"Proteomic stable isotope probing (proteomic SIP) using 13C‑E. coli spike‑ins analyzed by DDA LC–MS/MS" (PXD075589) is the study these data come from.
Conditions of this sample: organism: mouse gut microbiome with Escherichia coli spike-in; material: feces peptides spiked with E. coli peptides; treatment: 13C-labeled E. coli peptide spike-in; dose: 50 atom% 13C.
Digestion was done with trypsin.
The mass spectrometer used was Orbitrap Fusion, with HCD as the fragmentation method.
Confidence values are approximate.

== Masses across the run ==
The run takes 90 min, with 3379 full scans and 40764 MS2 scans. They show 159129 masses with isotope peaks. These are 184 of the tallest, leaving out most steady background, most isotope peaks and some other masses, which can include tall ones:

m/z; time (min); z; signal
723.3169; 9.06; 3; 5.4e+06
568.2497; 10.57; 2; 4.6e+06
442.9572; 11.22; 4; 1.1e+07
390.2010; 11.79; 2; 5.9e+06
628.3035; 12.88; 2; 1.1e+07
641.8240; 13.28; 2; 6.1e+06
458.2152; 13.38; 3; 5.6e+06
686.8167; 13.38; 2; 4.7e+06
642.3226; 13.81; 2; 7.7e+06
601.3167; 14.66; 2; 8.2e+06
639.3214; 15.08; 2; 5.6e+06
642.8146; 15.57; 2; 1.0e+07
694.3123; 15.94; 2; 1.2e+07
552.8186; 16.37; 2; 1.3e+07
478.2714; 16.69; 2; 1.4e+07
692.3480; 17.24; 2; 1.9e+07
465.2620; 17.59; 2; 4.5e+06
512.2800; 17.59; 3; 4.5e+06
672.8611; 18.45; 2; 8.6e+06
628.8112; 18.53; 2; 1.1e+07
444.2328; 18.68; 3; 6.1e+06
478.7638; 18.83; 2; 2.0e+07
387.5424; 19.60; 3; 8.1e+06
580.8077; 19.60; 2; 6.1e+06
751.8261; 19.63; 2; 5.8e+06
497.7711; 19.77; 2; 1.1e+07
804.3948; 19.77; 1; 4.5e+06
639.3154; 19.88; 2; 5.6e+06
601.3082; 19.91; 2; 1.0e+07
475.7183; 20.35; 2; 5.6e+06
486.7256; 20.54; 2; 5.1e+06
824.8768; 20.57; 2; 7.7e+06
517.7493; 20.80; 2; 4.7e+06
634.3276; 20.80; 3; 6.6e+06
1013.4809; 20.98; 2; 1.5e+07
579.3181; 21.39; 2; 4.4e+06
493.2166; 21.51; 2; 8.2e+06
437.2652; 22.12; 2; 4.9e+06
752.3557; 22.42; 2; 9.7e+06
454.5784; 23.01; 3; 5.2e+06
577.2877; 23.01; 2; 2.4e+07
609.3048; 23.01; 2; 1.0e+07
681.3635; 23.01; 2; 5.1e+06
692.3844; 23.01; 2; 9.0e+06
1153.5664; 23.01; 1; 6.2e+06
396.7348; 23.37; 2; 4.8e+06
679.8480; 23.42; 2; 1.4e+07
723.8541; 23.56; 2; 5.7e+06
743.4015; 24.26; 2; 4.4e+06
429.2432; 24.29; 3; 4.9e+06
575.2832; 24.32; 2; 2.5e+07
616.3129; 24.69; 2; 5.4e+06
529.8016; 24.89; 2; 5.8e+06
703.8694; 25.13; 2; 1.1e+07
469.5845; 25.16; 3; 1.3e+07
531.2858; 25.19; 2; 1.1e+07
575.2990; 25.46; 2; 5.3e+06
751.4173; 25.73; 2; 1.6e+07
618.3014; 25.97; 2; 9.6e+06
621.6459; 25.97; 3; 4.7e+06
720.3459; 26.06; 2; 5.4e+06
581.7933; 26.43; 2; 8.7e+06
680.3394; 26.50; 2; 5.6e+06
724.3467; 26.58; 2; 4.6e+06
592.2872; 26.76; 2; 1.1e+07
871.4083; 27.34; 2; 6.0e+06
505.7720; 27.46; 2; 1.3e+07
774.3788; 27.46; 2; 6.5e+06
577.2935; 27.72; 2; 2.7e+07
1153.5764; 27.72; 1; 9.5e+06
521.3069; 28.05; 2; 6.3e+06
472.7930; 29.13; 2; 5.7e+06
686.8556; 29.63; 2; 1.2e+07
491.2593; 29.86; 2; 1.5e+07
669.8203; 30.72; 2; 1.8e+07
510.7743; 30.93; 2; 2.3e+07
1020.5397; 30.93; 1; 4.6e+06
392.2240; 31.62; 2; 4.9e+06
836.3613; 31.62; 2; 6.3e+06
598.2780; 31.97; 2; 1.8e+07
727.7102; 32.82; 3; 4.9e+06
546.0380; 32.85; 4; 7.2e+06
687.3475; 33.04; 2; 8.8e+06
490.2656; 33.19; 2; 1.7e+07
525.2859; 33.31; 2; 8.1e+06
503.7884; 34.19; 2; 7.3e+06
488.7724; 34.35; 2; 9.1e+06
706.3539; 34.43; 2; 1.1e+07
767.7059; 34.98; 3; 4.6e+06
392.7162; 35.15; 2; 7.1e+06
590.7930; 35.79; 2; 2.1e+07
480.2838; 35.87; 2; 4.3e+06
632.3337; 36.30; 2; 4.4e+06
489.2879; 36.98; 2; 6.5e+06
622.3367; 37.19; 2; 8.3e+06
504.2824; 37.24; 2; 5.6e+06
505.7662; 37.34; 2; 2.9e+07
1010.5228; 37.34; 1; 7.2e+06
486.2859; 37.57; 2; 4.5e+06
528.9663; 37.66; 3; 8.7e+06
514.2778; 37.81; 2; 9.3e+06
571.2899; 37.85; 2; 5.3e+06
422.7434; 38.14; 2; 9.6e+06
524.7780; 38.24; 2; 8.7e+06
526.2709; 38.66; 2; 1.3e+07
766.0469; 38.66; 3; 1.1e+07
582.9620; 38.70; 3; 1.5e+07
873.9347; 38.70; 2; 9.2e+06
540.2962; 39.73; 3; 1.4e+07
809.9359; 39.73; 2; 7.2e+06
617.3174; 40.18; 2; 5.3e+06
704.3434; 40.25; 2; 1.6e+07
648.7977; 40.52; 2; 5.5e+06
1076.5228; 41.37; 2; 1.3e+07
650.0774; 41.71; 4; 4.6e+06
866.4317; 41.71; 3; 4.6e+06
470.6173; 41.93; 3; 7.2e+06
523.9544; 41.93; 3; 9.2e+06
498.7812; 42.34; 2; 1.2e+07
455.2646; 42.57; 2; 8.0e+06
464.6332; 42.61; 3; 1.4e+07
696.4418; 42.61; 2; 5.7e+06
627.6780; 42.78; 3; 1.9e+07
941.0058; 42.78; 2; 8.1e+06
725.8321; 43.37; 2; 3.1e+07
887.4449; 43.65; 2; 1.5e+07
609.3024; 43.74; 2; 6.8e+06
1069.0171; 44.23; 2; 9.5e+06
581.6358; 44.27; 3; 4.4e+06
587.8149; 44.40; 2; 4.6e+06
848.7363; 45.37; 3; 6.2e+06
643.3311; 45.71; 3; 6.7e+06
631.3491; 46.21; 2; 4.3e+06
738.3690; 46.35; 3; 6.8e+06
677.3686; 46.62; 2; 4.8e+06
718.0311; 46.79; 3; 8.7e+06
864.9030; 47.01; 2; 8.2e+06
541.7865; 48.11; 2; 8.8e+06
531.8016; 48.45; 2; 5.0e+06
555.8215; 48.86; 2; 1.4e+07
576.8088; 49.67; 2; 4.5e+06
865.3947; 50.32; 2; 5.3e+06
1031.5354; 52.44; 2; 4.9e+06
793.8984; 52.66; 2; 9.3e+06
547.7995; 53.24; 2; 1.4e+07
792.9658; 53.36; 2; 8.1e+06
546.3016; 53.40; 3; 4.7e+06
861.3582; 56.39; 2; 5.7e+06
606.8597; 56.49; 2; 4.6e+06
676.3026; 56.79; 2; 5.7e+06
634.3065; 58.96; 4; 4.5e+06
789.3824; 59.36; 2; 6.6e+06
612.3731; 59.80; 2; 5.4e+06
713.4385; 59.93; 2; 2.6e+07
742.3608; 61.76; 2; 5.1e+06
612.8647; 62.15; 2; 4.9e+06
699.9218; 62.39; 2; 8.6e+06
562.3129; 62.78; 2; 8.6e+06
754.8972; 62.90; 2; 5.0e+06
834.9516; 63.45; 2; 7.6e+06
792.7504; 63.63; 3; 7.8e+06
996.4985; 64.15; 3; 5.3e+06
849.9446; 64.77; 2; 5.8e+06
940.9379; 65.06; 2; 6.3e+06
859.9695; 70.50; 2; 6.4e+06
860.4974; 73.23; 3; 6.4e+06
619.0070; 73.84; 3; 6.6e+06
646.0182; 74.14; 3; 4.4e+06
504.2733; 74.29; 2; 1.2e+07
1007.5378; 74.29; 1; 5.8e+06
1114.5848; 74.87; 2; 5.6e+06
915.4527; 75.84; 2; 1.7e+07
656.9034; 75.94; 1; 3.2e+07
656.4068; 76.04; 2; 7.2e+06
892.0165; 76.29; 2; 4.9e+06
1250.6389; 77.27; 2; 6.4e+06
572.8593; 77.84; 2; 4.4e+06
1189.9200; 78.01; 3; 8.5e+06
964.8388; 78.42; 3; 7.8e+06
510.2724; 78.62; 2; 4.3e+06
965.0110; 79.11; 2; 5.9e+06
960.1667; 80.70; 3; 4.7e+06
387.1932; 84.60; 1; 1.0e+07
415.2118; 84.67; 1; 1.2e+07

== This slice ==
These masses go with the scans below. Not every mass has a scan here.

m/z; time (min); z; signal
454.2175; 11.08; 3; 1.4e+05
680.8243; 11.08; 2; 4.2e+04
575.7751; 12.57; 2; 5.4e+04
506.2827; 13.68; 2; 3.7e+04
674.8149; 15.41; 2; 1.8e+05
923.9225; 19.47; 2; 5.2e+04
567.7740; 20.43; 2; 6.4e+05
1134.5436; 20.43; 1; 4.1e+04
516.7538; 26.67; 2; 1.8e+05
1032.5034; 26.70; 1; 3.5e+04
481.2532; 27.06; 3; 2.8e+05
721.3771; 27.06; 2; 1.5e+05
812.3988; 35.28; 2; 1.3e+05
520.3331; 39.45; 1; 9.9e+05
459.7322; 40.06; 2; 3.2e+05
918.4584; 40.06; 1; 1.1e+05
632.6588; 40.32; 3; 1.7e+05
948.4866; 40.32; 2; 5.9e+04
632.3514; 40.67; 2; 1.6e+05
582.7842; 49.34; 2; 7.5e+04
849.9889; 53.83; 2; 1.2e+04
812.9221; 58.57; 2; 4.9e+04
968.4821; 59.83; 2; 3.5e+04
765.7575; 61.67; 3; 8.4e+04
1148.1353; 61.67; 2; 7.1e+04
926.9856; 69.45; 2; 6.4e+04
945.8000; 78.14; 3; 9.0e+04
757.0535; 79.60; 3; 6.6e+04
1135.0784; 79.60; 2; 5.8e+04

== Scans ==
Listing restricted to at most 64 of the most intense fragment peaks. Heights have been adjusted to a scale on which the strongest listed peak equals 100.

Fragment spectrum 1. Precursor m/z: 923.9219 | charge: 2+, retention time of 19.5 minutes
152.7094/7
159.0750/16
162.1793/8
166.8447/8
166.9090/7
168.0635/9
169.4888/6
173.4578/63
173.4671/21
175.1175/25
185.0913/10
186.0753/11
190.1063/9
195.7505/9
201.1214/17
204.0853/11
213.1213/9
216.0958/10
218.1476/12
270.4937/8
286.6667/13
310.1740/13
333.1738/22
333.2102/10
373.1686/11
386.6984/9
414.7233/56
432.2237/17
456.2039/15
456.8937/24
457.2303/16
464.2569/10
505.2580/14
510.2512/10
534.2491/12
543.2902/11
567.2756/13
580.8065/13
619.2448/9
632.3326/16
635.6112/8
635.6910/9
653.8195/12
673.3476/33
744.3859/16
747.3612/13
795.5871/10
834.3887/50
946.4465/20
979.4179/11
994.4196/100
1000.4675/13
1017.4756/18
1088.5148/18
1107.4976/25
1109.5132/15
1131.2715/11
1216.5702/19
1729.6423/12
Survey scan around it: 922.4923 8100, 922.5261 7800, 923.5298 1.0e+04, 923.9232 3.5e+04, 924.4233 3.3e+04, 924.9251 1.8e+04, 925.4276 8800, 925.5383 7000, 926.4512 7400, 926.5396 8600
Top candidate: TGVDEEGAAASDAPATADAK 99%
Marked peaks: y2 (218.1476); y3 (333.1738); y5 (505.2580); y7 (673.3476); y8 (744.3859); y10 (946.4465); y11 (1017.4756); y12 (1088.5148); y14 (1216.5702); b2 (159.0750); b4 (373.1686); y2-NH3 (201.1214); internal PATAD (456.2039)

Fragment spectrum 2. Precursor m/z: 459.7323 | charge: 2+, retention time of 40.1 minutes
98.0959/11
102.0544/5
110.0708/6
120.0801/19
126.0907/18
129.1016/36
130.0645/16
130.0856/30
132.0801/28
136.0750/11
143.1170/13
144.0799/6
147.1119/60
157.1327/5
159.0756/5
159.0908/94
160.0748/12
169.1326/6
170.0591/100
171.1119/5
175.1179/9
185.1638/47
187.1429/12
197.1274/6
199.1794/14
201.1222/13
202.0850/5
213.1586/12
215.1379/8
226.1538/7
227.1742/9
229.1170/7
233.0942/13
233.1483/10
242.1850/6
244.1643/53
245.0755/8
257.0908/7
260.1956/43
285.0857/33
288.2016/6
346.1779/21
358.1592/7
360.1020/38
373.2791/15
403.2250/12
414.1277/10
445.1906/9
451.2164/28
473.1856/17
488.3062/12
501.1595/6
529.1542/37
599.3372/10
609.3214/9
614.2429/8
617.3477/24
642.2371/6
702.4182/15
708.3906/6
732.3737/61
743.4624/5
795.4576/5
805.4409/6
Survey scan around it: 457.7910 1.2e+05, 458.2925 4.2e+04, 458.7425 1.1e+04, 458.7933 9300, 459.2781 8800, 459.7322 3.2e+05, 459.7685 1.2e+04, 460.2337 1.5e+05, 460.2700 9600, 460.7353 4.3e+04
Top candidate: WDDEILK 90%
Marked peaks: y1 (147.1119); y2 (260.1956); y3 (373.2791); y5 (617.3477); y6 (732.3737); y1-H2O (129.1016); y1-NH3 (130.0856); y2-H2O (242.1850); y5-H2O (599.3372); parent-NH3++ (451.2164); internal DEI (358.1592); internal DDE (360.1020); internal DDEI (473.1856); immonium E (102.0544); immonium W (159.0908)

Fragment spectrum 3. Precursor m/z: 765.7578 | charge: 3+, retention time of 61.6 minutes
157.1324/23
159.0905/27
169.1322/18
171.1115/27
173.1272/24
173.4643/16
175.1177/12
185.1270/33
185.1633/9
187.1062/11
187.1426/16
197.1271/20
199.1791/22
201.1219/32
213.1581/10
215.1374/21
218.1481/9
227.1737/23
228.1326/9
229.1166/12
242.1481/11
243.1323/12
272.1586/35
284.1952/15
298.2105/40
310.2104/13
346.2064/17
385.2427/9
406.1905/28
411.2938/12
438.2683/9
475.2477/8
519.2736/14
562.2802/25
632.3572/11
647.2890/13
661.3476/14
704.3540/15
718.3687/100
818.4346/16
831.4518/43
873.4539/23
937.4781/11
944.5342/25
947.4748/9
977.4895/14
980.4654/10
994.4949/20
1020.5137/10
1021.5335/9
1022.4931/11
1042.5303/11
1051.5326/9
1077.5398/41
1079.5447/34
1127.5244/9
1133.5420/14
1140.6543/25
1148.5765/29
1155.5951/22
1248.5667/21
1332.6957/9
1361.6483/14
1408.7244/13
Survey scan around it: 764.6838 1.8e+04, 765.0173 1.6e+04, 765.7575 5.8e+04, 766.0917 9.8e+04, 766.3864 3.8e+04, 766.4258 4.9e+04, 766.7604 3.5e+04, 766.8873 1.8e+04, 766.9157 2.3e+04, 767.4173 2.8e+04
Top candidate: AILLTAQENNSPVILGVSEGAAK 99%
Marked peaks: y2 (218.1481); y4 (346.2064); y5 (475.2477); y6 (562.2802); y7 (661.3476); y8 (718.3687); y9 (831.4518); y10 (944.5342); y12 (1140.6543); b2 (185.1270); b3 (298.2105); b4 (411.2938); b11 (1155.5951); y2-NH3 (201.1219); y3-NH3 (272.1586); b10-NH3 (1051.5326); a2 (157.1324); internal ILG (284.1952); internal PVI (310.2104)

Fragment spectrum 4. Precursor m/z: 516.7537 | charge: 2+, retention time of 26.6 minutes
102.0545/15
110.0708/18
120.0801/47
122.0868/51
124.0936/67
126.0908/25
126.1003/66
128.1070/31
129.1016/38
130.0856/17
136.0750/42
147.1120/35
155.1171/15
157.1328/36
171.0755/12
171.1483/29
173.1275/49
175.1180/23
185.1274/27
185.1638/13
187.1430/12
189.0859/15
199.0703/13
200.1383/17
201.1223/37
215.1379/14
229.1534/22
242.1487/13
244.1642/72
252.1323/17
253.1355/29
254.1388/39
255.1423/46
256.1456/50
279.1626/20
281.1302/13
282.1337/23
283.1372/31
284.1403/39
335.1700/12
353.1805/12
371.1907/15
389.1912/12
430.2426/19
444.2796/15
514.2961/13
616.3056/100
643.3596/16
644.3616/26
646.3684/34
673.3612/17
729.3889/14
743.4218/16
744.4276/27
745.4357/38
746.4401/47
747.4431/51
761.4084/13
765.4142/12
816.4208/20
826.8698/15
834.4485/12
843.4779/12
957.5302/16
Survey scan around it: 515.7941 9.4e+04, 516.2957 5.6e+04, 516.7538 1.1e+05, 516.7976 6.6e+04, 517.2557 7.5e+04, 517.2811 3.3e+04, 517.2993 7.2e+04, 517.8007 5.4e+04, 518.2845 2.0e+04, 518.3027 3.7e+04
Top candidate: ESSIGEWPK 99%
Marked peaks: y1 (147.1120); y2 (244.1642); y3 (430.2426); y5 (616.3056); y6 (729.3889); y7 (816.4208); y1-H2O (129.1016); y1-NH3 (130.0856); b2-H2O (199.0703); a1 (102.0545); a2 (189.0859)

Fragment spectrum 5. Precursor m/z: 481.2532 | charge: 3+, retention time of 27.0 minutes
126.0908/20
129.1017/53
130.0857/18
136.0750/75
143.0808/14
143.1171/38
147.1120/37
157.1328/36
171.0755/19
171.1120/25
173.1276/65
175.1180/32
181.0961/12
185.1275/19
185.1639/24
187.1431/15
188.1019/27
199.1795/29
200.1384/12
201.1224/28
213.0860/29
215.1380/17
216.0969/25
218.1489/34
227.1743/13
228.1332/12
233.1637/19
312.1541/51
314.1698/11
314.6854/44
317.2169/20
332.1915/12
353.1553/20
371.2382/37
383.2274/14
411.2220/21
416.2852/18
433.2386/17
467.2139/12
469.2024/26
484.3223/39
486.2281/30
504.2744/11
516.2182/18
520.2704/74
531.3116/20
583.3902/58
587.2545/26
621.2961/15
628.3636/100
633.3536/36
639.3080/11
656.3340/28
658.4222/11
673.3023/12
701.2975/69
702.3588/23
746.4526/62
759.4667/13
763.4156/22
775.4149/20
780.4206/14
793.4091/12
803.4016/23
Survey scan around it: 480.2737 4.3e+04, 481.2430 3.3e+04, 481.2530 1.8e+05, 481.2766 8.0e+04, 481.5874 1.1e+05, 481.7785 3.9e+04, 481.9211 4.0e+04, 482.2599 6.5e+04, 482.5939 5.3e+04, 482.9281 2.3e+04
Top candidate: NTHYANIPDVVAK 99%
Marked peaks: y1 (147.1120); y2 (218.1489); y3 (317.2169); y4 (416.2852); y5 (531.3116); y6 (628.3636); y6++ (314.6854); b2 (216.0969); b3 (353.1553); b4 (516.2182); b5 (587.2545); b6 (701.2975); y1-H2O (129.1017); y1-NH3 (130.0857); y2-H2O (200.1384); y2-NH3 (201.1224); b12-H2O++ (639.3080); a2 (188.1019); a6 (673.3023); internal PDV (312.1541); internal DVV (314.1698); internal PDVV (411.2220); immonium Y (136.0750)

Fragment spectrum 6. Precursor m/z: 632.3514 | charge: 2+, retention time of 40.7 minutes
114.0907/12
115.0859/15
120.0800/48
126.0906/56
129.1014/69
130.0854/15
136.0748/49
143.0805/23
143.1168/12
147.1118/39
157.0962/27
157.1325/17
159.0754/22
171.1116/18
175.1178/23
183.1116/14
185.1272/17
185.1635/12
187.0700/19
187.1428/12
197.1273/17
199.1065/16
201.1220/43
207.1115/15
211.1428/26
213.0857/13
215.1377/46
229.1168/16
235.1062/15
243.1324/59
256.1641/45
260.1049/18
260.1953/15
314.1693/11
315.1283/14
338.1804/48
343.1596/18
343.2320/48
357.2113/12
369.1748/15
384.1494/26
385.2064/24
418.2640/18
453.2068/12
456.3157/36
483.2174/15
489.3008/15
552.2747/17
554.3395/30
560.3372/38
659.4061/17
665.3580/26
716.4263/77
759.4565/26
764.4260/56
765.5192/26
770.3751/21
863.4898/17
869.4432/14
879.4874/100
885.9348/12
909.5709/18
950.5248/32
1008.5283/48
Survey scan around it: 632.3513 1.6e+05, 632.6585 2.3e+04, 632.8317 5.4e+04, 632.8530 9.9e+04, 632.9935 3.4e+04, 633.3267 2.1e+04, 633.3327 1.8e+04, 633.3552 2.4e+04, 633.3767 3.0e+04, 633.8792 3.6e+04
Top candidate: SALEFGVAASALK 99%
Marked peaks: y1 (147.1118); y2 (260.1953); y4 (418.2640); y5 (489.3008); y6 (560.3372); y7 (659.4061); y8 (716.4263); y9 (863.4898); b2 (159.0754); y1-H2O (129.1014); y1-NH3 (130.0854); immonium F (120.0800)

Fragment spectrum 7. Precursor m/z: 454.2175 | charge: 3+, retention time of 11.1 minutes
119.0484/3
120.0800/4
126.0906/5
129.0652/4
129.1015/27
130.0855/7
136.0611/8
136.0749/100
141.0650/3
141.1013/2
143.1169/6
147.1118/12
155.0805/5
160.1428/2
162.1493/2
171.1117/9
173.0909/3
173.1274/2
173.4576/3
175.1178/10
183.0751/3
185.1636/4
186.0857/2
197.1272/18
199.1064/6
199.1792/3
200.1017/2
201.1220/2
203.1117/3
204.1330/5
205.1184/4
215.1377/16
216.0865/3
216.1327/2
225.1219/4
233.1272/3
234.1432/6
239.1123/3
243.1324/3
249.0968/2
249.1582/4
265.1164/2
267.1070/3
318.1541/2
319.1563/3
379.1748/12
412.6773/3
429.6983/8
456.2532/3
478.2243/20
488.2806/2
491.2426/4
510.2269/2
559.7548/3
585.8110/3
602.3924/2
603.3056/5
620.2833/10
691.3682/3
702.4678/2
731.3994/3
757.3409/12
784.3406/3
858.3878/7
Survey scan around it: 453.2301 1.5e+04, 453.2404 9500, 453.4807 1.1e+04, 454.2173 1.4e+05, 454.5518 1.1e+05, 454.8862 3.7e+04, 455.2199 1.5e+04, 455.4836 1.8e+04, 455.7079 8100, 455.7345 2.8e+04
Top candidate: ELYPTHEEQSK 99%
Marked peaks: y1 (147.1118); y2 (234.1432); y4 (491.2426); y5 (620.2833); y6 (757.3409); y6++ (379.1748); y7 (858.3878); y7++ (429.6983); y8++ (478.2243); y9++ (559.7548); b2 (243.1324); y1-H2O (129.1015); y1-NH3 (130.0855); y2-H2O (216.1327); y3-NH3++ (173.0909); b2-H2O (225.1219); a2 (215.1377); internal PT-CO (171.1117); internal PT (199.1064); internal TH (239.1123); internal HE-H2O (249.0968); internal HE (267.1070); immonium Y (136.0749)

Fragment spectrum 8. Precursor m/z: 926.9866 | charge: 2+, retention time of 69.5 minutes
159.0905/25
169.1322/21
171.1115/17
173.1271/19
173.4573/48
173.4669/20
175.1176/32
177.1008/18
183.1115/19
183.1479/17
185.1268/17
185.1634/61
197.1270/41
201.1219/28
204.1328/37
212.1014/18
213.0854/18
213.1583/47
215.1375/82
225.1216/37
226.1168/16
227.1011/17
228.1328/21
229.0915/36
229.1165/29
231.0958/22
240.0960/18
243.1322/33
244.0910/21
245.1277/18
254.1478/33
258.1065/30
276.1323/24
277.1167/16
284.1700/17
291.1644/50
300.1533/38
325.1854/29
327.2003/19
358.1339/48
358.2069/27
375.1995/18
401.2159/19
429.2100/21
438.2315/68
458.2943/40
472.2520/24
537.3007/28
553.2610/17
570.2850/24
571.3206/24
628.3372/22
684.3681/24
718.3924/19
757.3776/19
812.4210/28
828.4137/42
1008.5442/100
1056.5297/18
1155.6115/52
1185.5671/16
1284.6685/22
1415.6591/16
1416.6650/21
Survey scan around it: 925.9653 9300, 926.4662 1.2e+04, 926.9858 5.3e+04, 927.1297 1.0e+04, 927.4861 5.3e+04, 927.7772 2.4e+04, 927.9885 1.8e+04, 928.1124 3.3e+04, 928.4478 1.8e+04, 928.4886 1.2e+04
Top candidate: IVNNEQFPVQFVFSGK 75%
Marked peaks: y2 (204.1328); y3 (291.1644); y4 (438.2315); y5 (537.3007); y6 (684.3681); y7 (812.4210); y9 (1008.5442); y10 (1155.6115); b2 (213.1583); b3 (327.2003); b5 (570.2850); b5-NH3 (553.2610); a2 (185.1634); internal PVQ (325.1854); internal NNE (358.1339); internal VQF (375.1995); internal QFPV (472.2520); internal PVQFV (571.3206); internal PVQFVF (718.3924)

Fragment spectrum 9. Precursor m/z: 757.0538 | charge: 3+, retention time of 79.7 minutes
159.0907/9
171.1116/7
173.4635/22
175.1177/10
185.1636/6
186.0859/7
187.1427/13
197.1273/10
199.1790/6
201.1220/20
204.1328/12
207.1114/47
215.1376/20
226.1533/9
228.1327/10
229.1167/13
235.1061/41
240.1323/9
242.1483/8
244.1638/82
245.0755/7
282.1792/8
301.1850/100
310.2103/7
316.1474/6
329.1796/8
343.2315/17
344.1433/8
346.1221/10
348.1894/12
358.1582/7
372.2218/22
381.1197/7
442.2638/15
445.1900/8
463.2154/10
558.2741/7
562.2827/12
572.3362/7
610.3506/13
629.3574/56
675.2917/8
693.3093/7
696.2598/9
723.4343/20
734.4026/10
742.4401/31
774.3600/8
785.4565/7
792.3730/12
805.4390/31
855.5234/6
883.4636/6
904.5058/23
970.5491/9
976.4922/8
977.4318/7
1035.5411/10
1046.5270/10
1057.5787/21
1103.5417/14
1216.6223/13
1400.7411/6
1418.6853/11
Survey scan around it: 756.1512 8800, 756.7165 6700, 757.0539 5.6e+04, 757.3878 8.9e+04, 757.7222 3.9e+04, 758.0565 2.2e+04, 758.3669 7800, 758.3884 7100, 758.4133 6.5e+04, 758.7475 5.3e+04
Top candidate: SFITDEVLANGSMVADYLVPK 99%
Marked peaks: y2 (244.1638); y3 (343.2315); y6 (734.4026); y7 (805.4390); y8 (904.5058); y9 (1035.5411); b2 (235.1061); b3 (348.1894); b6 (693.3093); b7 (792.3730); b9 (976.4922); y2-H2O (226.1533); b6-H2O (675.2917); b7-H2O (774.3600); a2 (207.1114); internal LVP (310.2103); internal DEV (344.1433); internal TDE (346.1221); internal TDEV (445.1900); internal ADYL (463.2154)

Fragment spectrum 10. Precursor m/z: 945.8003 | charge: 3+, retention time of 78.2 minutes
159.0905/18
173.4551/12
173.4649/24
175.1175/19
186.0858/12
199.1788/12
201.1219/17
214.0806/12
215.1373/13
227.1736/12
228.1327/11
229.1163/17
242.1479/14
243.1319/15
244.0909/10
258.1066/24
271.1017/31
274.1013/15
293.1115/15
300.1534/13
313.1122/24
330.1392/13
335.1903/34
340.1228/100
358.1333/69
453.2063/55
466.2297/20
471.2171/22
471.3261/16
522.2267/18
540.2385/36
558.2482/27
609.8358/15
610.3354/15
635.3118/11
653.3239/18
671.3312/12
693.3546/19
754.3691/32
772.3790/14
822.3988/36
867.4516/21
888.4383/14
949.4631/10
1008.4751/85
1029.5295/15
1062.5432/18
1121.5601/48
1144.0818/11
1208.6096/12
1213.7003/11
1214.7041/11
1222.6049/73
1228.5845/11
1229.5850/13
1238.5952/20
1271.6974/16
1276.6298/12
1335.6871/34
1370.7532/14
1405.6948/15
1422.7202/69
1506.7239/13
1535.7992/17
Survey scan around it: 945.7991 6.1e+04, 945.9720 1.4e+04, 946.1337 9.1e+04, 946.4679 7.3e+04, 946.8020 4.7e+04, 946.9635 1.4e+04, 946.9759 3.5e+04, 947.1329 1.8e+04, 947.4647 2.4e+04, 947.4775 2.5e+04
Top candidate: AGEYEDLADC(cam)DLIVEAVLEQMPVKK 60%
Marked peaks: y4 (471.3261); y11 (1271.6974); y12 (1370.7532); y18++ (1029.5295); b3 (258.1066)

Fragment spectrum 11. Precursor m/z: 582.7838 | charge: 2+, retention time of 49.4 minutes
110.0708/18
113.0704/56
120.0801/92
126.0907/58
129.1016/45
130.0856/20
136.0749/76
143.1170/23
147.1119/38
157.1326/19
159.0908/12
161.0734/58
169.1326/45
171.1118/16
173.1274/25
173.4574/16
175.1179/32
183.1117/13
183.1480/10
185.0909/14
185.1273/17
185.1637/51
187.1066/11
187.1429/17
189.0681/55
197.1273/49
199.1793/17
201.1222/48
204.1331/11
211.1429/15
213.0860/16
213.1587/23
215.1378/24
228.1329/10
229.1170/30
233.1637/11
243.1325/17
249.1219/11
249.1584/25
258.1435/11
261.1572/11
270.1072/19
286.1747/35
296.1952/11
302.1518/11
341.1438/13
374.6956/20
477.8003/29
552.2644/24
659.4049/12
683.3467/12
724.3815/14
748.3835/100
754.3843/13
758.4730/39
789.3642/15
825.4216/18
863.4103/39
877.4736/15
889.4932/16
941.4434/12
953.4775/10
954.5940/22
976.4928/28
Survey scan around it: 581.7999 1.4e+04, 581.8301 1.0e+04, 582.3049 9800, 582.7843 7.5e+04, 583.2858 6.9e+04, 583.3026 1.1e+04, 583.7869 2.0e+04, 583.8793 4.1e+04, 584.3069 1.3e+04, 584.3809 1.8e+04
Top candidate: GMLDPVFEEK 99%
Marked peaks: y1 (147.1119); y4 (552.2644); y6 (748.3835); y6++ (374.6956); y7 (863.4103); y8 (976.4928); b2 (189.0681); b3 (302.1518); y1-H2O (129.1016); y1-NH3 (130.0856); y2-H2O (258.1435); a2 (161.0734); immonium F (120.0801)

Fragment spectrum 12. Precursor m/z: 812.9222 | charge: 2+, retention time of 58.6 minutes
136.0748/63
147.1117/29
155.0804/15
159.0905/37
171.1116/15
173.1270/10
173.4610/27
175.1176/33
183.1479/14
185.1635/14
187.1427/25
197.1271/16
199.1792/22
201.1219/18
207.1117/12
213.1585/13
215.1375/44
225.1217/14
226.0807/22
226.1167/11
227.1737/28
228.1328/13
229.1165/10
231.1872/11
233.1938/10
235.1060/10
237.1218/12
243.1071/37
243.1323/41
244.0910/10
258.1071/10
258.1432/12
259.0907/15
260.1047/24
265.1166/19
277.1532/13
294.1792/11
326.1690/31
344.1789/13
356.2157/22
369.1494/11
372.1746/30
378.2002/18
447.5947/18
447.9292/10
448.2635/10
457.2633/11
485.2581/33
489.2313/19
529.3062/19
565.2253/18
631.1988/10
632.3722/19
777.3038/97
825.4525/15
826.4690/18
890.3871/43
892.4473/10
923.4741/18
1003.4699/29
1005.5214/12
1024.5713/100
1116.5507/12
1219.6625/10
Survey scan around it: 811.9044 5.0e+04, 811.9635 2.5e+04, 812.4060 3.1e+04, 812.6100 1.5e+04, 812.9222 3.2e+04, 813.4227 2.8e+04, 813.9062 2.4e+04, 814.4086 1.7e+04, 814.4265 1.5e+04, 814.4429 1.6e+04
Top candidate: NQYTLIEFNLNQK 90%
Marked peaks: y1 (147.1117); y7 (892.4473); y8 (1005.5214); y10 (1219.6625); b2 (243.1071); y2-NH3 (258.1432); b2-NH3 (226.0807); immonium Y (136.0748)
Apparently also in the isolation window: ILEELPTPTVPGSLR, charge 2, m/z 811.46; its peaks: y1 (175.1176); b2 (227.1737); b3 (356.2157); b4 (485.2581); y5 (529.3062); y8 (826.4690); y10 (1024.5713)

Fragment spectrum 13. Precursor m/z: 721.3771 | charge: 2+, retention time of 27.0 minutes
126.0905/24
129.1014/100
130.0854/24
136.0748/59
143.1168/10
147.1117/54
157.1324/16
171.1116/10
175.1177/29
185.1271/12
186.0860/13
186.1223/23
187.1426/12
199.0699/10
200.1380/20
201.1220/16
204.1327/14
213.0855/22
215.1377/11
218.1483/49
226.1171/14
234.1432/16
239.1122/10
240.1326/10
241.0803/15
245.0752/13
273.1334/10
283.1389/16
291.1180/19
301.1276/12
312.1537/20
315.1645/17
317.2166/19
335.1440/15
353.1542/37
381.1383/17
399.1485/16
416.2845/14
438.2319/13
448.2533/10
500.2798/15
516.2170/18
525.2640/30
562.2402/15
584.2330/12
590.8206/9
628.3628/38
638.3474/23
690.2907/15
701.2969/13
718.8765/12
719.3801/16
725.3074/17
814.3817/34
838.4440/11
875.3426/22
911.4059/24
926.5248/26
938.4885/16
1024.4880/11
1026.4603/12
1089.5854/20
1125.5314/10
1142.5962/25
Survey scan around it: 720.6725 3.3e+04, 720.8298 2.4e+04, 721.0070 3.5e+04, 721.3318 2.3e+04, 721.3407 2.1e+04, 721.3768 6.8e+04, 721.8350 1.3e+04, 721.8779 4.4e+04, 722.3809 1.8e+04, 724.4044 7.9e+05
Same neutral mass as scan 5, at another charge and at about the same time. Shared peaks include scan 5's b3, b4, b6, y1, y2, y3, y4 and y6.
Top candidate: NTHYANIPDVVAK 99%
Marked peaks: y1 (147.1117); y2 (218.1483); y3 (317.2166); y4 (416.2845); y6 (628.3628); y9 (926.5248); y10 (1089.5854); b3 (353.1542); b4 (516.2170); b6 (701.2969); b7 (814.3817); b9 (1026.4603); b10 (1125.5314); y1-H2O (129.1014); y1-NH3 (130.0854); y2-H2O (200.1380); y2-NH3 (201.1220); b2-NH3 (199.0699); b3-H2O (335.1440); internal PDV (312.1537); immonium Y (136.0748)

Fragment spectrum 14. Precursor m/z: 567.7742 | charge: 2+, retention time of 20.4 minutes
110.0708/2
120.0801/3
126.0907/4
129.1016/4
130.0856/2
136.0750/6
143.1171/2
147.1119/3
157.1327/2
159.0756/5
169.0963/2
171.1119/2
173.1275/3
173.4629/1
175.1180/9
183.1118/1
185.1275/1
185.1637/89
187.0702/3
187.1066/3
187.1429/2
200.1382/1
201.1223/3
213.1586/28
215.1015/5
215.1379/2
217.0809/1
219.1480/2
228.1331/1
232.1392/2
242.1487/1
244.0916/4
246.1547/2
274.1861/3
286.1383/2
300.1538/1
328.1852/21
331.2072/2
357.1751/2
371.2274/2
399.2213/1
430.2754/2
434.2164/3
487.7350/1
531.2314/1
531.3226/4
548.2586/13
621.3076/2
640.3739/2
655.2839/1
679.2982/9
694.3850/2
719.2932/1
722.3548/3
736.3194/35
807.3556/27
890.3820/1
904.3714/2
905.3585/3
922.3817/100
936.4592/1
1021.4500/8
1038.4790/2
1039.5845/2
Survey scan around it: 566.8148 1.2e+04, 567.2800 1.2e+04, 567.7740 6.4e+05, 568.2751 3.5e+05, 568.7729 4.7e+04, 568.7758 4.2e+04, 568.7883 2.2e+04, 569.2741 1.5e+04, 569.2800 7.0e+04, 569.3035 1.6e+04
Top candidate: LVDAGMNC(cam)VR 99%
Marked peaks: y1 (175.1180); y2 (274.1861); y3 (434.2164); y4 (548.2586); y5 (679.2982); y6 (736.3194); y7 (807.3556); y8 (922.3817); y9 (1021.4500); b2 (213.1586); b3 (328.1852); b4 (399.2213); y4-NH3 (531.2314); y6-NH3 (719.2932); y8-H2O (904.3714); y8-NH3 (905.3585); a2 (185.1637); a4 (371.2274); internal DA-CO (159.0756); internal DA (187.0702); internal VD-CO (187.1066); internal VD (215.1015); internal DAG (244.0916); internal VDA (286.1383)

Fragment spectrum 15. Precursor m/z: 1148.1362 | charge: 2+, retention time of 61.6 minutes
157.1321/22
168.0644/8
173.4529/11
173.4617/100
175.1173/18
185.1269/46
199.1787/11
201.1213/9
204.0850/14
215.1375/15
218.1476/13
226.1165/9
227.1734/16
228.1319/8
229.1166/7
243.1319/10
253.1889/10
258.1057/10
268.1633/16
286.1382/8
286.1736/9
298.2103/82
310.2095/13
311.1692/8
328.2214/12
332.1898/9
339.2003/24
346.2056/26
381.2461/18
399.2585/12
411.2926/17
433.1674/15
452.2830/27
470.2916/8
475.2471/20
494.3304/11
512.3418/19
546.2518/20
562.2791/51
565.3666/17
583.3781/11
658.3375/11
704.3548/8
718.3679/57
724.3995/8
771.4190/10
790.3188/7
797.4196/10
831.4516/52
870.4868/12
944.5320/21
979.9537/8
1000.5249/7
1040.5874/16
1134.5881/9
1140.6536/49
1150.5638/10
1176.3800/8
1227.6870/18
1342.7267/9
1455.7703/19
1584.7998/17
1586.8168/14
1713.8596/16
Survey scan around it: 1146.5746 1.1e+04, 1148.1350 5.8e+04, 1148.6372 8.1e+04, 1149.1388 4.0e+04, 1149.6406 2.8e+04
The same neutral mass as scan 3, at another charge and at about the same time. Recurring here: that scan's y2, y4, y5, y6, y8, y9, y10 and y12.
Top candidate: AILLTAQENNSPVILGVSEGAAK 99%
Marked peaks: y2 (218.1476); y4 (346.2056); y5 (475.2471); y6 (562.2791); y8 (718.3679); y9 (831.4516); y10 (944.5320); y12 (1140.6536); y13 (1227.6870); y15 (1455.7703); y16 (1584.7998); b2 (185.1269); b3 (298.2103); b4 (411.2926); b5 (512.3418); b6 (583.3781); y2-NH3 (201.1213); b5-H2O (494.3304); b6-H2O (565.3666); a2 (157.1321); internal IL-CO (199.1787); internal LT (215.1375); internal IL (227.1734); internal QE (258.1057); internal LTA-H2O (268.1633); internal LTA (286.1736); internal PVI (310.2095); internal LLT (328.2214); internal LLTA (399.2585)

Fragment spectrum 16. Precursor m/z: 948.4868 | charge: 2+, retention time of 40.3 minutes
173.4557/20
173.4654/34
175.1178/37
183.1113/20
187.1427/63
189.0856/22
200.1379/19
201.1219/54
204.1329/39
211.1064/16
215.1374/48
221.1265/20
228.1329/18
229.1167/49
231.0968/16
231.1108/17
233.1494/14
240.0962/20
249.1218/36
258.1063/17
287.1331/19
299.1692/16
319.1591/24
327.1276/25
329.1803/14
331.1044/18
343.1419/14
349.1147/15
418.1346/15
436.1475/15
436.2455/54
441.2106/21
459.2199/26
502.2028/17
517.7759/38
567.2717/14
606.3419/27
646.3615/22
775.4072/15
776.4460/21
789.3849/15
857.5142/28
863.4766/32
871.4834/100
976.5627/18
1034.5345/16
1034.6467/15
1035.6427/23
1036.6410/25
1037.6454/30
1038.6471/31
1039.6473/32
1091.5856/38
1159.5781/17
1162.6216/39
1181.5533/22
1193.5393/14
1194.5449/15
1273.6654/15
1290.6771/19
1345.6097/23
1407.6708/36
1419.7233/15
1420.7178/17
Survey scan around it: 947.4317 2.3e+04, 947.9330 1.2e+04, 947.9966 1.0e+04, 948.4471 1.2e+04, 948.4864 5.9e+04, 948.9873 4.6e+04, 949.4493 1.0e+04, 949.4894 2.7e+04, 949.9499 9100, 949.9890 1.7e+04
Top candidate: EVFTEQADLSGITETKK 99%
Marked peaks: y5 (606.3419); y7 (776.4460); y8 (863.4766); y9 (976.5627); y10 (1091.5856); y11 (1162.6216); y12 (1290.6771); y13 (1419.7233); b2 (229.1167); y12-NH3 (1273.6654); b2-H2O (211.1064); b4-H2O (459.2199); a2 (201.1219); y13 M+1 (1420.7178)

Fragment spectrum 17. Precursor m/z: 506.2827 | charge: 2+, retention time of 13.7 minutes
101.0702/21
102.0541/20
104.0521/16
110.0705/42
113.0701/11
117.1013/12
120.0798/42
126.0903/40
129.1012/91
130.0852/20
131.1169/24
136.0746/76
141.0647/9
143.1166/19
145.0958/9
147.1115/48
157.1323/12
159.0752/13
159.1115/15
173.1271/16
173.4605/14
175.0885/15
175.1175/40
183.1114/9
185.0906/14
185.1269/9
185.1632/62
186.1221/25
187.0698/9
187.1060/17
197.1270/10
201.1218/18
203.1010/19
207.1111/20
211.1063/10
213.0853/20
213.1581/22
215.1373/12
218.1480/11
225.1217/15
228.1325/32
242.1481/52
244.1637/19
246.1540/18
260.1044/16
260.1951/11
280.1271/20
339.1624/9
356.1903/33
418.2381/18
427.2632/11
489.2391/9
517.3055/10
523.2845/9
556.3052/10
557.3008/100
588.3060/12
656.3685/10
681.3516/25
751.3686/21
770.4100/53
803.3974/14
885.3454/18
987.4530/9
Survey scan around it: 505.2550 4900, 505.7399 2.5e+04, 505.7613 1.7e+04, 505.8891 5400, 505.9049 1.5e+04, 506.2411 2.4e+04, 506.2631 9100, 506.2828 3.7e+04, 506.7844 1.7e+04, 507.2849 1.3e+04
Top candidate: LQNVPTSPR 70%
Marked peaks: y1 (175.1175); y5 (557.3008); y6 (656.3685); y7 (770.4100); b2 (242.1481); b3 (356.1903); b2-NH3 (225.1217); b3-NH3 (339.1624); immonium Q (101.0702)

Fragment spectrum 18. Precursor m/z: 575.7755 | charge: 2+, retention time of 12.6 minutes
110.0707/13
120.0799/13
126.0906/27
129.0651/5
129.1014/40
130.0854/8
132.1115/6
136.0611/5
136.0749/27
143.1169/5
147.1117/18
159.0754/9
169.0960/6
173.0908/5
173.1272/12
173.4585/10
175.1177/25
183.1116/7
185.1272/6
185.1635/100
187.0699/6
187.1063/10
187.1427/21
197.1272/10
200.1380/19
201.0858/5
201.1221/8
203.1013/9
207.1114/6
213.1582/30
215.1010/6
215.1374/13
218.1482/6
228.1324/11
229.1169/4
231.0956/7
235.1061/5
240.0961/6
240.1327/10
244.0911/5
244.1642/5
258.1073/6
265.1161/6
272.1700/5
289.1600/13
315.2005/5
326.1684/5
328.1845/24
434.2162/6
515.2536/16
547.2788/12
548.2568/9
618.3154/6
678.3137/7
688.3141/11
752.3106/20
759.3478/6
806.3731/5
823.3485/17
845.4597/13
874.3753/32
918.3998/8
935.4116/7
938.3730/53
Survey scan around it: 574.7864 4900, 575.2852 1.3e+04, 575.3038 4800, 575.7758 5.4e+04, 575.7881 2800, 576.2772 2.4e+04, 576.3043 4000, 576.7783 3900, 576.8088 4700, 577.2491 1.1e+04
Relative to scan 14, this peptide measures about 16.00 Da heavier. Recurring here: that scan's b2, b3, y1, y3 and y4. Moved by the same mass: that scan's y6 to 752.3106, y7 to 823.3485, y8 to 938.3730.
Top candidate: LVDAGM(ox)NC(cam)VR 90%
Marked peaks: y1 (175.1177); y3 (434.2162); y4 (548.2568); y6 (752.3106); y7 (823.3485); y8 (938.3730); b2 (213.1582); b3 (328.1845); y6-CH4SO (688.3141); y7-CH4SO (759.3478); y8-CH4SO (874.3753); a2 (185.1635); internal DAG (244.0911)

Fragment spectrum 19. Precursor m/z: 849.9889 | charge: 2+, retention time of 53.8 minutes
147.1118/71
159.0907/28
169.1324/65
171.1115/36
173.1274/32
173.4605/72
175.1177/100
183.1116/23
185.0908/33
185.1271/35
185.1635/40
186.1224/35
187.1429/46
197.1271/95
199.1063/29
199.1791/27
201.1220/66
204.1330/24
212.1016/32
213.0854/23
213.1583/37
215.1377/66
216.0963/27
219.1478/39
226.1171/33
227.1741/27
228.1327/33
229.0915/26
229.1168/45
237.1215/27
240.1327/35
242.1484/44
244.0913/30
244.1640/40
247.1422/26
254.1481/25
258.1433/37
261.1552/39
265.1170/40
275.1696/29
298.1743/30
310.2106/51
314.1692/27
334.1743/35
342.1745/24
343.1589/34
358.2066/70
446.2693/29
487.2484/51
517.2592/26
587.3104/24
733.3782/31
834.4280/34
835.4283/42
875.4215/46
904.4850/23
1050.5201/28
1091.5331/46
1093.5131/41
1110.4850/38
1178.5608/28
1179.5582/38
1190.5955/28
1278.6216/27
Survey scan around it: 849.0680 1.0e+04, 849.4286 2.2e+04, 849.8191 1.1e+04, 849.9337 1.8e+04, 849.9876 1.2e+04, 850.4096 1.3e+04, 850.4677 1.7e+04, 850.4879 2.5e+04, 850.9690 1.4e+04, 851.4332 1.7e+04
Top candidate: unidentified

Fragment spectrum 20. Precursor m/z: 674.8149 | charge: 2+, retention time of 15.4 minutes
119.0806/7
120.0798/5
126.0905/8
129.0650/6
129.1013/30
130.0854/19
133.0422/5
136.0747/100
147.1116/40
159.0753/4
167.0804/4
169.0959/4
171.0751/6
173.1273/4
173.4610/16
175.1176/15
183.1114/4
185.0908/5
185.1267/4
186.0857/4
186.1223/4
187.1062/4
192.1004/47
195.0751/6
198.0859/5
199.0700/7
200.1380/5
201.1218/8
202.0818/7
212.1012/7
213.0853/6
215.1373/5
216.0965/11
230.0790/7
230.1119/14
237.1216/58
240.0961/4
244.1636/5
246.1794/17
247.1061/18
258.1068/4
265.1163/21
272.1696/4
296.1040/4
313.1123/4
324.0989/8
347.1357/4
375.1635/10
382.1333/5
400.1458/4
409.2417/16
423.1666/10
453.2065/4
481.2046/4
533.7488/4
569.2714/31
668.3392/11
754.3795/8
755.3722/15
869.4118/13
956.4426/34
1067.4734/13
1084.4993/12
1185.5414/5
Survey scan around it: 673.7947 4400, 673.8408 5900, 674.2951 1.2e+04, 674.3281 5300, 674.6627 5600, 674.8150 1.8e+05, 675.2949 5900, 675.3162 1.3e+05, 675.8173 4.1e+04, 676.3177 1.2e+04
Top candidate: YTQSNSVC(cam)YVK 99%
Marked peaks: y1 (147.1116); y2 (246.1794); y3 (409.2417); y4 (569.2714); y5 (668.3392); y6 (755.3722); y7 (869.4118); y8 (956.4426); y9 (1084.4993); y10 (1185.5414); b2 (265.1163); y1-H2O (129.1013); y1-NH3 (130.0854); y9-NH3 (1067.4734); y9-H2O++ (533.7488); b2-H2O (247.1061); b3-H2O (375.1635); a2 (237.1216); internal SV-H2O (169.0959); internal SV (187.1062); internal QS-H2O (198.0859); internal SN (202.0818); internal TQ-H2O (212.1012); internal QS (216.0965); internal TQ (230.1119); internal C(cam)Y-CO (296.1040); internal C(cam)Y (324.0989); internal SVC(cam) (347.1357); internal VC(cam)Y (423.1666); immonium C(cam) (133.0422); immonium Y (136.0747)

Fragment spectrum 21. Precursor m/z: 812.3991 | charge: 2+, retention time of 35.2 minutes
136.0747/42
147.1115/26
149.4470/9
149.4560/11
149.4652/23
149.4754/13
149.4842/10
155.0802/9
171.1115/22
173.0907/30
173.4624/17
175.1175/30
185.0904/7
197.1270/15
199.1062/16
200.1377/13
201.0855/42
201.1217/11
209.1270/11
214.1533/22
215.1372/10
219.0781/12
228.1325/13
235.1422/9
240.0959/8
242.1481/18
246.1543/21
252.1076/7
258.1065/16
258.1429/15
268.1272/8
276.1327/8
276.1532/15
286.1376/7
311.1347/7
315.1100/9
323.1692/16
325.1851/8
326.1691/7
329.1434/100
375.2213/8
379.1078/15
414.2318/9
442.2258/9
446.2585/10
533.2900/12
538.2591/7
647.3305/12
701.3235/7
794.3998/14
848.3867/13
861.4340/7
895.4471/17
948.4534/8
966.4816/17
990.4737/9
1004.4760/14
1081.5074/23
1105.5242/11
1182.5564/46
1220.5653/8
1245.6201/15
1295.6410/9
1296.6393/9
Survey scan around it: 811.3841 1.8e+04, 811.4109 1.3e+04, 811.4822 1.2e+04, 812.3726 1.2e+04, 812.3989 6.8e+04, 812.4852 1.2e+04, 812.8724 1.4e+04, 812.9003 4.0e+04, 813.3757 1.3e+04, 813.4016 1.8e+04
Top candidate: unassigned

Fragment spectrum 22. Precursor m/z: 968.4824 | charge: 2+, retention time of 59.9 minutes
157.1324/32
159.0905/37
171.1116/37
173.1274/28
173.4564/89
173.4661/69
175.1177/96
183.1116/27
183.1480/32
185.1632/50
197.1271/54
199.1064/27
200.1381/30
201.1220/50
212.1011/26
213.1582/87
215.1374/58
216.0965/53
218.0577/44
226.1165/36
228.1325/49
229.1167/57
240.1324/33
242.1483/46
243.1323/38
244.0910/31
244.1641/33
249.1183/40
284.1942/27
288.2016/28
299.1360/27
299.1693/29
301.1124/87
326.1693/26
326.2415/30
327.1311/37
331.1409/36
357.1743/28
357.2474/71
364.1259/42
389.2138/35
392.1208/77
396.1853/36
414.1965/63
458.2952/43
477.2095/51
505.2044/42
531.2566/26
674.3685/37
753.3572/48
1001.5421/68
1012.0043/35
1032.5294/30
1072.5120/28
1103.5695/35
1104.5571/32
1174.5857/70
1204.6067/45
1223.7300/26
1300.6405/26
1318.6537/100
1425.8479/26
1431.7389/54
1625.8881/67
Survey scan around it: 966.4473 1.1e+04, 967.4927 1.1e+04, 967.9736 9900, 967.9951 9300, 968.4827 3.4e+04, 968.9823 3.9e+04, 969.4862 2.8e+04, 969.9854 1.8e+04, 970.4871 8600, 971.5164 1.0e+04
Top candidate: SSGC(cam)IINTAMQVTDTPLK 99%
Marked peaks: y3 (357.2474); y4 (458.2952); y6 (674.3685); y9 (1032.5294); y10 (1103.5695); y11 (1204.6067); y12 (1318.6537); y13 (1431.7389); b4 (392.1208); b5 (505.2044); y12-H2O (1300.6405); a4 (364.1259); a5 (477.2095)

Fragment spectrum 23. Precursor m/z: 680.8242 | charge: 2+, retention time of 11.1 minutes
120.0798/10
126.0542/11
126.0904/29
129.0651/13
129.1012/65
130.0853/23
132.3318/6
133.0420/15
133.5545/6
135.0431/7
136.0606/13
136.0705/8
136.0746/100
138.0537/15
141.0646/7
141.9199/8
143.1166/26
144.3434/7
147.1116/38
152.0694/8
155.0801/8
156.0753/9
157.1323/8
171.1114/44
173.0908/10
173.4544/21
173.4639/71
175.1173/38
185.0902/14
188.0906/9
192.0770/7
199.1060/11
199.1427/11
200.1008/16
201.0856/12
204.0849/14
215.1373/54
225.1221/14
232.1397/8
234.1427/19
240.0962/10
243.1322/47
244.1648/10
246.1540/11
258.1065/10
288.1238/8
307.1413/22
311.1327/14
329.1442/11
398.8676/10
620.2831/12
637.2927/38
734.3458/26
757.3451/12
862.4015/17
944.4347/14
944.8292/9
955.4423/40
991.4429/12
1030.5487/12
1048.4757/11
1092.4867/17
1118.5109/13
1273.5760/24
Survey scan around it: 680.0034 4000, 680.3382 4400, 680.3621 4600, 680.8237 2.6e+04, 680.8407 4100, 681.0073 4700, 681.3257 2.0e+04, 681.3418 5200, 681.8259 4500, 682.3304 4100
The same neutral mass as scan 7, in a different charge state and at about the same time. Recurring here: scan 7's b2, y1, y2, y5 and y6.
Top candidate: ELYPTHEEQSK 99%
Marked peaks: y1 (147.1116); y2 (234.1427); y5 (620.2831); y6 (757.3451); y8 (955.4423); y9 (1118.5109); b2 (243.1322); y1-H2O (129.1012); y1-NH3 (130.0853); b2-H2O (225.1221); a2 (215.1373); immonium Y (136.0746)

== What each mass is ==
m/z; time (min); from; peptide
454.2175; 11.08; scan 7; ELYPTHEEQSK
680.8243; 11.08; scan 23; ELYPTHEEQSK
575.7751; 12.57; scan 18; LVDAGM(ox)NC(cam)VR
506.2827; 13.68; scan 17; LQNVPTSPR (uncertain)
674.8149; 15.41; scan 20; YTQSNSVC(cam)YVK
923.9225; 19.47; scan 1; TGVDEEGAAASDAPATADAK
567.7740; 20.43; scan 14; LVDAGMNC(cam)VR
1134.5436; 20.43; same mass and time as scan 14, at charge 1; LVDAGMNC(cam)VR
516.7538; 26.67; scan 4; ESSIGEWPK
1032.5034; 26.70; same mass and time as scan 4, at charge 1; ESSIGEWPK
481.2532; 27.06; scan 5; NTHYANIPDVVAK
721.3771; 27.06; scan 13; NTHYANIPDVVAK
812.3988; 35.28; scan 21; unknown
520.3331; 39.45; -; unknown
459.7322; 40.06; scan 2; WDDEILK
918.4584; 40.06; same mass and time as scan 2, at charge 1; WDDEILK
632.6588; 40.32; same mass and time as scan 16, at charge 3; EVFTEQADLSGITETKK
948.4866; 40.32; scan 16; EVFTEQADLSGITETKK
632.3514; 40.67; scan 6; SALEFGVAASALK
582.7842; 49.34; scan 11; GMLDPVFEEK
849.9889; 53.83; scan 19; unknown
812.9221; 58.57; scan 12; NQYTLIEFNLNQK
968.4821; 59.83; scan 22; SSGC(cam)IINTAMQVTDTPLK
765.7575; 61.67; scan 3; AILLTAQENNSPVILGVSEGAAK
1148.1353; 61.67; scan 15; AILLTAQENNSPVILGVSEGAAK
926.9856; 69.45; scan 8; IVNNEQFPVQFVFSGK (uncertain)
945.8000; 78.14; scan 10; AGEYEDLADC(cam)DLIVEAVLEQMPVKK (uncertain)
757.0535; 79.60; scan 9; SFITDEVLANGSMVADYLVPK
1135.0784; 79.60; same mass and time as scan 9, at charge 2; SFITDEVLANGSMVADYLVPK